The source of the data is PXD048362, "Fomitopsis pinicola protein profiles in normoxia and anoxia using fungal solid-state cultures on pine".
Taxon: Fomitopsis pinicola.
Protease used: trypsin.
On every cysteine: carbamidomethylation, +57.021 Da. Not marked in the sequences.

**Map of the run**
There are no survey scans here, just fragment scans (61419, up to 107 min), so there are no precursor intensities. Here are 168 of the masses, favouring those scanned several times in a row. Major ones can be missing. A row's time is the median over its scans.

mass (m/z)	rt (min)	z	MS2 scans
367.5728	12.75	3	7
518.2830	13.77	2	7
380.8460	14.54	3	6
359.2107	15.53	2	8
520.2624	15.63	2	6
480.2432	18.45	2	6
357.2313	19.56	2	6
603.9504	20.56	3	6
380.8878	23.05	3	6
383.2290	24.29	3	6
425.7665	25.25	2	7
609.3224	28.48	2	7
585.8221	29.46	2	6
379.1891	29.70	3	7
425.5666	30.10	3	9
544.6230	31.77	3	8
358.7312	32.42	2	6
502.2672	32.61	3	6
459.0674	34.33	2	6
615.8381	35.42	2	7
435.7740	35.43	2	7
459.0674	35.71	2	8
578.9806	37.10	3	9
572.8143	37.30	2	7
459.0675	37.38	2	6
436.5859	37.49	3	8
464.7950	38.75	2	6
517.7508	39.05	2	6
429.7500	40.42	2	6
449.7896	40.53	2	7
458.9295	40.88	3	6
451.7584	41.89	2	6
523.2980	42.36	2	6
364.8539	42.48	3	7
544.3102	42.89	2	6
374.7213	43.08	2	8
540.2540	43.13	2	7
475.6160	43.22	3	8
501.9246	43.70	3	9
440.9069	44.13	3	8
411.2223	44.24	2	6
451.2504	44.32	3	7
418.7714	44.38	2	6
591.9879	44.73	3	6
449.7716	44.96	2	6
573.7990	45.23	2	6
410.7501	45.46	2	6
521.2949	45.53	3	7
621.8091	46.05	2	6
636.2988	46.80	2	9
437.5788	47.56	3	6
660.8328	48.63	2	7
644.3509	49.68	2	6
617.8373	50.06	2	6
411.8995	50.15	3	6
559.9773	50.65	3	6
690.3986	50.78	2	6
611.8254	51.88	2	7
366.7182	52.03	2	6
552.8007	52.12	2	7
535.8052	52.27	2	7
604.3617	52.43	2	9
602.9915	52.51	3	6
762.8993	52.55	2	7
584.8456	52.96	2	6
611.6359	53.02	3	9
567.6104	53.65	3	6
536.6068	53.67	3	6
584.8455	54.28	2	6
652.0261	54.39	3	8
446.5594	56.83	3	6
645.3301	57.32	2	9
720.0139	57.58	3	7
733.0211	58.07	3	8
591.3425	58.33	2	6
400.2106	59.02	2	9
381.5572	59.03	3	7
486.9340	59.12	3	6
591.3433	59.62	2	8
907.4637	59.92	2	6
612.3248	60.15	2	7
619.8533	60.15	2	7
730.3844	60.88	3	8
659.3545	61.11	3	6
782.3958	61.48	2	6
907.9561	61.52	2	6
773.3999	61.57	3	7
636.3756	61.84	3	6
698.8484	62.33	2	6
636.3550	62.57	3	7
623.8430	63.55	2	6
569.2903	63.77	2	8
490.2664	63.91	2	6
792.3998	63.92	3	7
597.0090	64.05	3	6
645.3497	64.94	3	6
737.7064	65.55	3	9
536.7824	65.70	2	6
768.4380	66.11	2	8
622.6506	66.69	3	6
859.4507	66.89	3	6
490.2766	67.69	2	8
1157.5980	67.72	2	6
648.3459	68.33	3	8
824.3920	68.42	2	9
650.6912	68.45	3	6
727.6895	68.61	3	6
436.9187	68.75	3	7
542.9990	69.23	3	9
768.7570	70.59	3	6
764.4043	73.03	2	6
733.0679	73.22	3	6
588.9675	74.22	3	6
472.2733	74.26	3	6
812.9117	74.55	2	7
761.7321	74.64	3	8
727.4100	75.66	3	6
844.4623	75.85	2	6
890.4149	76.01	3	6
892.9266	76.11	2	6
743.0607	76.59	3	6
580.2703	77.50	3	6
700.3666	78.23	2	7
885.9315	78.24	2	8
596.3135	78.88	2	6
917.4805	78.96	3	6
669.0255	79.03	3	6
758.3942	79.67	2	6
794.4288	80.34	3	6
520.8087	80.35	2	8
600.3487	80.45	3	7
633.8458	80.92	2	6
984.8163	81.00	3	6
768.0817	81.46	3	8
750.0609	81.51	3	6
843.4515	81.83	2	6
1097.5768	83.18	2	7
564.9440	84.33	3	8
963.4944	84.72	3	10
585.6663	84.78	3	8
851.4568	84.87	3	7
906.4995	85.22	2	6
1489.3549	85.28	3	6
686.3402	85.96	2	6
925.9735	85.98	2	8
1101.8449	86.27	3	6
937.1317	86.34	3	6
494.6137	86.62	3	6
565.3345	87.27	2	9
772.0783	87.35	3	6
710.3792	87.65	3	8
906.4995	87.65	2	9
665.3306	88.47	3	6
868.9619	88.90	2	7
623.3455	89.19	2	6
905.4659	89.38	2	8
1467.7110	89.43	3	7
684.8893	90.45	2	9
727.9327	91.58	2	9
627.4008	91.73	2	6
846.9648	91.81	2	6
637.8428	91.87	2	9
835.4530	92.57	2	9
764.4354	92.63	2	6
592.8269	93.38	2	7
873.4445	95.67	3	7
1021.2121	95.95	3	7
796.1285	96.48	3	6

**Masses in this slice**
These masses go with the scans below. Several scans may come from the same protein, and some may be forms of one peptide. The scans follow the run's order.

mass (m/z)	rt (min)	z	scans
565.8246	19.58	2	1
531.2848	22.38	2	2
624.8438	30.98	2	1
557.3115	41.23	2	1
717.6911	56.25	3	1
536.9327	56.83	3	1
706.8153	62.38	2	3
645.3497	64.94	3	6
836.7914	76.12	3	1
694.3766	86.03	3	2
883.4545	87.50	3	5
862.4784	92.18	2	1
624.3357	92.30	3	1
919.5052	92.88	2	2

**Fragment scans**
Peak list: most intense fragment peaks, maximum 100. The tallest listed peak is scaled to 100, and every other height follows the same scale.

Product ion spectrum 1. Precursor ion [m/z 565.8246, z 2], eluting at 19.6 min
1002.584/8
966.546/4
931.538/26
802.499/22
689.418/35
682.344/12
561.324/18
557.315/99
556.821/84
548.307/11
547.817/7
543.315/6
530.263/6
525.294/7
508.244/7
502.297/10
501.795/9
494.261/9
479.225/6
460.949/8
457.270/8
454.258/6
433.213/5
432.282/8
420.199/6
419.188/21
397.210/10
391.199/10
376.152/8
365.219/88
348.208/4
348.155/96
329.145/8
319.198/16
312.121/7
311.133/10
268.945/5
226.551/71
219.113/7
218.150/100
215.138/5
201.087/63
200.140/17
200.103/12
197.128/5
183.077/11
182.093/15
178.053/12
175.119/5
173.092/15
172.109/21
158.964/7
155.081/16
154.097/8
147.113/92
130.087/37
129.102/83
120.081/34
Top candidate: QAEIKELTAK - 0.99
Protein: Uncharacterized protein (FOMPIDRAFT_1047406, S8EDH0, Fomitopsis schrenkii)
Annotated peaks: 147.113 = y1; 218.150 = y2; 319.198 = y3; 432.282 = y4; 561.324 = y5; 689.418 = y6; 802.499 = y7; 931.538 = y8; 1002.584 = y9; 501.795 = y9^2; 200.103 = b2; 329.145 = b3; 129.102 = y1-18; 130.087 = y1-17; 200.140 = y2-18; 543.315 = y5-18; 457.270 = y8-18^2; 182.093 = b2-18; 183.077 = b2-17; 311.133 = b3-18; 312.121 = b3-17; 682.344 = b6-17; 172.109 = a2; 556.821 = precursor-18^2; 557.315 = precursor-17^2; 155.081 = internal-TA-18; 173.092 = internal-TA; 197.128 = internal-LT-18; 201.087 = internal-AE; 215.138 = internal-LT; 502.297 = y9^2 isotope

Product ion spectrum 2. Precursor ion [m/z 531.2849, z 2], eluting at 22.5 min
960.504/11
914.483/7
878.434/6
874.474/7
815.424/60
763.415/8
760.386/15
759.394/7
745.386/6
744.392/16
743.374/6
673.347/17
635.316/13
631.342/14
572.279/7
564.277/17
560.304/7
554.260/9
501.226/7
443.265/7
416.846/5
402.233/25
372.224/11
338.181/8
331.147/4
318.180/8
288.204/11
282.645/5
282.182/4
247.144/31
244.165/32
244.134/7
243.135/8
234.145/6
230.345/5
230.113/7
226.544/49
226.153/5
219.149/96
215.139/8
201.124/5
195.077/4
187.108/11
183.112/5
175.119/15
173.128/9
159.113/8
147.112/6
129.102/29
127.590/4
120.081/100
Top candidate: FVAATEAGAPK - 0.99
Protein: Uncharacterized protein (FOMPIDRAFT_1047406, S8EDH0, Fomitopsis schrenkii)
Annotated peaks: 147.112 = y1; 244.165 = y2; 372.224 = y4; 443.265 = y5; 673.347 = y7; 744.392 = y8; 815.424 = y9; 247.144 = b2; 318.180 = b3; 129.102 = y1-18; 226.153 = y2-18; 219.149 = a2; 120.081 = immonium F

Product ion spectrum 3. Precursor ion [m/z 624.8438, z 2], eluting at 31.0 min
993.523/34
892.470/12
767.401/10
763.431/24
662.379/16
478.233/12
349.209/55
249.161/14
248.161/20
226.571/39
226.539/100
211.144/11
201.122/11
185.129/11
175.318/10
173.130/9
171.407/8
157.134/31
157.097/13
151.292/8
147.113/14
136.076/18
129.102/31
Top candidate: VGVTETTSVVTR - 0.90
Protein: IRG-type G domain-containing protein (FOMPIDRAFT_13720, S8DJV8, Fomitopsis schrenkii)
Annotated peaks: 662.379 = y6; 763.431 = y7; 892.470 = y8; 993.523 = y9; 157.097 = b2; 129.102 = a2

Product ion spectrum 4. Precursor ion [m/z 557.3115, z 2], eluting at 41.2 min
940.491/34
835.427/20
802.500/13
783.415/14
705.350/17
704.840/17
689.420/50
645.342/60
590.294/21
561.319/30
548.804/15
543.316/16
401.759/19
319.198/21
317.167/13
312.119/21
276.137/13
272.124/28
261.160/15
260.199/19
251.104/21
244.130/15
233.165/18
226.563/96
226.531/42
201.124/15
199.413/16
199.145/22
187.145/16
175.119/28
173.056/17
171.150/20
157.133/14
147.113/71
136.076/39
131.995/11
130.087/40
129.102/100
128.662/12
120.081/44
Against scan 1, the neutral mass is about 17.03 Da lighter. The peaks in common include scan 1's y1, y3, y5, y6 and y7. Shifted by that mass: scan 1's b3 to 312.119.
Top candidate: (pyro)-QAEIKELTAK - 0.99
Protein: Uncharacterized protein (FOMPIDRAFT_1047406, S8EDH0, Fomitopsis schrenkii)
Annotated peaks: 147.113 = y1; 319.198 = y3; 561.319 = y5; 689.420 = y6; 802.500 = y7; 401.759 = y7^2; 312.119 = b3; 129.102 = y1-18; 130.087 = y1-17; 201.124 = y2-17; 543.316 = y5-18; 548.804 = precursor-17^2

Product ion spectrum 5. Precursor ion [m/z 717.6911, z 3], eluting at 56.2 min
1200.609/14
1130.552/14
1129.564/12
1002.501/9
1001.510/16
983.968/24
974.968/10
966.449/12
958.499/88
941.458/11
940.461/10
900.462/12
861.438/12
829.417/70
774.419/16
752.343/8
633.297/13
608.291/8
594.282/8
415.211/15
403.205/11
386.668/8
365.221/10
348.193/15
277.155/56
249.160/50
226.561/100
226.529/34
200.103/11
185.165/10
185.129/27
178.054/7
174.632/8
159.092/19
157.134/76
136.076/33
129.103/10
Top candidate: ALSGAWLDHAQTAPTLDNGGR - 0.90
Protein: Glycoside hydrolase family 5 C-terminal domain-containing protein (FOMPIDRAFT_151051, S8FUX8, Fomitopsis schrenkii)
Annotated peaks: 403.205 = y4; 829.417 = y8; 415.211 = y8^2; 900.462 = y9; 1001.510 = y10; 1129.564 = y11; 1200.609 = y12; 940.461 = y18^2; 983.968 = y19^2; 185.129 = b2; 974.968 = y19-18^2; 157.134 = a2; 159.092 = immonium W

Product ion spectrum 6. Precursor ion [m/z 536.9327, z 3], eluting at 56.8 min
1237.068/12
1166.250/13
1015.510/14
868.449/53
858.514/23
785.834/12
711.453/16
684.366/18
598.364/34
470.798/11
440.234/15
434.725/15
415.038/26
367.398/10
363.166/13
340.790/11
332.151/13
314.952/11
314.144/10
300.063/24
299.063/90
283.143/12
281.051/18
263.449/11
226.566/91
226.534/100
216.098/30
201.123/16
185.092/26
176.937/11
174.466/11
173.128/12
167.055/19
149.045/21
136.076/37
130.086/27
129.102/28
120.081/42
Top candidate: TTEVYFPSMIAHGR - 0.90
Protein: Glycoside hydrolase family 5 C-terminal domain-containing protein (FOMPIDRAFT_151051, S8FUX8, Fomitopsis schrenkii)
Annotated peaks: 440.234 = y4; 684.366 = y6; 868.449 = y8; 434.725 = y8^2; 1015.510 = y9; 332.151 = b3; 185.092 = b2-18; 120.081 = immonium F; 136.076 = immonium Y

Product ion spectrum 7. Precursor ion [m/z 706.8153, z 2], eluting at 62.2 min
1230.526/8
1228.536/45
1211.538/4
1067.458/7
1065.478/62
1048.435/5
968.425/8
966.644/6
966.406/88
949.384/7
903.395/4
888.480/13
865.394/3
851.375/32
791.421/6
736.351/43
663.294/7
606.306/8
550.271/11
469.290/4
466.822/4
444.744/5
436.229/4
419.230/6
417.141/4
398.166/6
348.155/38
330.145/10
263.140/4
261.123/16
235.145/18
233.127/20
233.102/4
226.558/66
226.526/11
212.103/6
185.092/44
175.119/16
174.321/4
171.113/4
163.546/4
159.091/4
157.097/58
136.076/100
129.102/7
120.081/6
Top candidate: SPYVDDWNFNR - 0.99
Protein: Uncharacterized protein (FOMPIDRAFT_1047406, S8EDH0, Fomitopsis schrenkii)
Annotated peaks: 175.119 = y1; 436.229 = y3; 550.271 = y4; 736.351 = y5; 851.375 = y6; 966.406 = y7; 1065.478 = y8; 1228.536 = y9; 663.294 = y10^2; 185.092 = b2; 348.155 = b3; 949.384 = y7-17; 330.145 = b3-18; 157.097 = a2; 233.127 = internal-PY-28; 235.145 = internal-YV-28; 261.123 = internal-PY; 263.140 = internal-YV; 417.141 = internal-DDW; 120.081 = immonium F; 136.076 = immonium Y; 159.091 = immonium W

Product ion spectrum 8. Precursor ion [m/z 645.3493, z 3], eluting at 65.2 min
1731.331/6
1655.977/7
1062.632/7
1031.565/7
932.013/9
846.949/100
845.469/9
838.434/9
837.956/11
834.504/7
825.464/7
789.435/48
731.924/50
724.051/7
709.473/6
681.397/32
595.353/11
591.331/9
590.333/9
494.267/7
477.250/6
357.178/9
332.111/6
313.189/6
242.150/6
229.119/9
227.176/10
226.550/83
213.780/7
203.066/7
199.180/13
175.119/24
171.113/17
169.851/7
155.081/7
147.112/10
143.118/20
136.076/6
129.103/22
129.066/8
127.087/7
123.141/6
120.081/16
Top candidate: AGIDDTATTLIYTGRPLR - 0.90
Protein: Uncharacterized protein (FOMPIDRAFT_1047406, S8EDH0, Fomitopsis schrenkii)
Annotated peaks: 175.119 = y1; 595.353 = y10^2; 681.397 = y12^2; 731.924 = y13^2; 789.435 = y14^2; 846.949 = y15^2; 129.066 = b2; 242.150 = b3; 357.178 = b4; 845.469 = y7-17; 838.434 = y15-17^2; 143.118 = internal-GI-28; 171.113 = internal-GI; 199.180 = internal-LI-28; 227.176 = internal-LI; 229.119 = internal-ID; 332.111 = internal-DDT; 136.076 = immonium Y

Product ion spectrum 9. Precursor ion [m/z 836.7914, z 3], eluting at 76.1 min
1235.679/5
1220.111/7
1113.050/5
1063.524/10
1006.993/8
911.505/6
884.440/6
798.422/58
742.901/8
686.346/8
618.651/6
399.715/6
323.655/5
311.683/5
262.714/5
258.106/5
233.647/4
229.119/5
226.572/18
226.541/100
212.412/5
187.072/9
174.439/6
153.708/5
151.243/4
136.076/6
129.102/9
Top candidate: ADLKDKNAPFGVDLLIPQVGGNAR - 0.60 / other - 0.40
Protein: Uncharacterized protein (FOMPIDRAFT_1047406, S8EDH0, Fomitopsis schrenkii), if the peptide is right
Annotated peaks: 798.422 = y8; 399.715 = y8^2; 911.505 = y9; 187.072 = b2; 686.346 = b13^2; 742.901 = b14^2; 1235.679 = y12-17

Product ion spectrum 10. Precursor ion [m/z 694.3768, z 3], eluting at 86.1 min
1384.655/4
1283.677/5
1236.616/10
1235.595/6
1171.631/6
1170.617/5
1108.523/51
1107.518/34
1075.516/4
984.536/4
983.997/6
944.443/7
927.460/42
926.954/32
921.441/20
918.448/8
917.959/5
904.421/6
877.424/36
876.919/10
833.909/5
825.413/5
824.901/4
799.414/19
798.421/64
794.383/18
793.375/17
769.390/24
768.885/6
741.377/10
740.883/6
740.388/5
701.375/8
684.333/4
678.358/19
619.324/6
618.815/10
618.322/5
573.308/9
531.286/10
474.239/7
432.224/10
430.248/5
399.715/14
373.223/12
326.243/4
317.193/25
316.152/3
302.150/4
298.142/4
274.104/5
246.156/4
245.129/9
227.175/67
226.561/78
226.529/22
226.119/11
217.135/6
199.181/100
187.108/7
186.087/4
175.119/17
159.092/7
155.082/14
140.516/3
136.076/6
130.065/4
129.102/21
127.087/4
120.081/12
Top candidate: DKNAPFGVDLLIPQVGGNAR - 0.90
Protein: Uncharacterized protein (FOMPIDRAFT_1047406, S8EDH0, Fomitopsis schrenkii)
Annotated peaks: 175.119 = y1; 246.156 = y2; 474.239 = y5; 573.308 = y6; 701.375 = y7; 798.421 = y8; 399.715 = y8^2; 944.443 = b9; 1170.617 = b11; 1283.677 = b12; 684.333 = y7-17; 226.119 = b2-18; 120.081 = immonium F
Probably mixed in: IIVSEGPFKWQDFVDAAR/3 at m/z 693.36, with 227.175 = b2; 317.193 = y3; 326.243 = b3; 531.286 = y5; 678.358 = y6; 921.441 = y8; 1107.518 = y9

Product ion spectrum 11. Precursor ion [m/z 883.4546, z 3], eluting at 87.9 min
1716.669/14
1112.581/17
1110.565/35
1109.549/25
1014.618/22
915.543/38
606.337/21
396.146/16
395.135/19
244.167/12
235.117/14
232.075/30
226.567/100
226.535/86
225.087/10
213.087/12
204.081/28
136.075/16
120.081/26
Top candidate: QAASAAEIDNENLREQVQHLQKR - 0.60 / FSDAFKQENPDVQQVWVQTLLR - 0.15 / other - 0.25
Another sequence also explains some of the peaks.
Protein: CAP-Gly domain-containing protein (DAEQUDRAFT_723192, A0A165SI80, Daedalea quercina), if the peptide is right
Annotated peaks under the best match: 1110.565 = y18^2; 1109.549 = b20^2

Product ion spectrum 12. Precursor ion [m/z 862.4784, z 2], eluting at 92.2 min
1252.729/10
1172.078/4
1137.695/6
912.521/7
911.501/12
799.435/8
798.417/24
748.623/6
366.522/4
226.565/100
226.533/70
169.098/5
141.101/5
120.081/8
Top candidate: APFGVDLLIPQVGGNAR - 0.90
Protein: Uncharacterized protein (FOMPIDRAFT_1047406, S8EDH0, Fomitopsis schrenkii)
Annotated peaks: 798.417 = y8; 911.501 = y9; 1137.695 = y11; 169.098 = b2; 141.101 = a2; 120.081 = immonium F

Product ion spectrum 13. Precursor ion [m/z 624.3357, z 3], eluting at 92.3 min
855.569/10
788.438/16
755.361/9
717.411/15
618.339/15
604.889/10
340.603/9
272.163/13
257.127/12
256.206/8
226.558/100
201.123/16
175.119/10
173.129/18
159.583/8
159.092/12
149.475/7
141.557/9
Top candidate: SLAANLAWGAQAVWVGTR - 0.90
Protein: Uncharacterized protein (FOMPIDRAFT_1047406, S8EDH0, Fomitopsis schrenkii)
Annotated peaks: 175.119 = y1; 618.339 = y5; 717.411 = y6; 788.438 = y7; 201.123 = b2; 272.163 = b3; 173.129 = a2; 257.127 = internal-AAN; 159.092 = immonium W

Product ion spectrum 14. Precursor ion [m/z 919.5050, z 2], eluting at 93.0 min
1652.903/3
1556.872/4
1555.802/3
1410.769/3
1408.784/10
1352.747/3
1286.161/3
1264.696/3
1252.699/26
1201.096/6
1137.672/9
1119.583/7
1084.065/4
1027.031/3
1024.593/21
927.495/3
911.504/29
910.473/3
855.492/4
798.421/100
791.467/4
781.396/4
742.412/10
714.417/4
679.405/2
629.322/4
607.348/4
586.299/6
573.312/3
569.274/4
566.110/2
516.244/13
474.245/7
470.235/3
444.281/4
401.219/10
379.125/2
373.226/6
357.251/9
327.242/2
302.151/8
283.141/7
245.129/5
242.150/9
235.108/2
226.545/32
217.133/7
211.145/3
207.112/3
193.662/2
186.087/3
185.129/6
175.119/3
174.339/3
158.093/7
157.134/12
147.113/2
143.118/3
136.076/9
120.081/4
Relative to scan 12, the neutral mass is about 114.05 Da heavier. Recurring here: scan 12's y8, y9 and y11.
Top candidate: NAPFGVDLLIPQVGGNAR - 0.90
Protein: Uncharacterized protein (FOMPIDRAFT_1047406, S8EDH0, Fomitopsis schrenkii)
Annotated peaks: 175.119 = y1; 474.245 = y5; 573.312 = y6; 798.421 = y8; 911.504 = y9; 1024.593 = y10; 1137.672 = y11; 1252.699 = y12; 1408.784 = y14; 1652.903 = y16; 186.087 = b2; 283.141 = b3; 586.299 = b6; 927.495 = b9; 781.396 = y8-17; 569.274 = b6-17; 910.473 = b9-17; 158.093 = a2; 211.145 = internal-IP; 217.133 = internal-PF-28; 245.129 = internal-PF; 302.151 = internal-PFG; 401.219 = internal-PFGV; 516.244 = internal-PFGVD; 120.081 = immonium F

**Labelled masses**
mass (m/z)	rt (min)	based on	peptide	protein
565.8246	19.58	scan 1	QAEIKELTAK	Uncharacterized protein (S8EDH0)
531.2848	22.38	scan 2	FVAATEAGAPK	Uncharacterized protein (S8EDH0)
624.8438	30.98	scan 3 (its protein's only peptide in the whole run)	VGVTETTSVVTR	IRG-type G domain-containing protein (S8DJV8) (rests on one peptide)
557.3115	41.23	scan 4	(pyro)-QAEIKELTAK	Uncharacterized protein (S8EDH0)
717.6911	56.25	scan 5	ALSGAWLDHAQTAPTLDNGGR	Glycoside hydrolase family 5 C-terminal domain-containing protein (S8FUX8)
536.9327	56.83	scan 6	TTEVYFPSMIAHGR	Glycoside hydrolase family 5 C-terminal domain-containing protein (S8FUX8)
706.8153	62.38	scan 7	SPYVDDWNFNR	Uncharacterized protein (S8EDH0)
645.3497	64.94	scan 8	AGIDDTATTLIYTGRPLR	Uncharacterized protein (S8EDH0)
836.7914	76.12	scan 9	ADLKDKNAPFGVDLLIPQVGGNAR (uncertain)	Uncharacterized protein (S8EDH0), if the peptide is right
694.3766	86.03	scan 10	DKNAPFGVDLLIPQVGGNAR	Uncharacterized protein (S8EDH0)
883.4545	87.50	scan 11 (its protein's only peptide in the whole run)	QAASAAEIDNENLREQVQHLQKR (uncertain)	CAP-Gly domain-containing protein (A0A165SI80), if the peptide is right (rests on one peptide)
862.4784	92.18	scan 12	APFGVDLLIPQVGGNAR	Uncharacterized protein (S8EDH0)
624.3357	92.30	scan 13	SLAANLAWGAQAVWVGTR	Uncharacterized protein (S8EDH0)
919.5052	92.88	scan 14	NAPFGVDLLIPQVGGNAR	Uncharacterized protein (S8EDH0)

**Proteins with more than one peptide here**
- Scans 1, 2, 4, 7, 8, 10, 12, 13 and 14: 8 peptides of Uncharacterized protein (FOMPIDRAFT_1047406, S8EDH0, Fomitopsis schrenkii). These scans cover residues 67-86, 207-235, 244-261 and 265-285 of its 350 residues. Scan 9 may belong here too.
- Scans 5 and 6: 2 peptides of Glycoside hydrolase family 5 C-terminal domain-containing protein (FOMPIDRAFT_151051, S8FUX8, Fomitopsis schrenkii). These scans cover residues 604-624 and 689-702 of its 787 residues.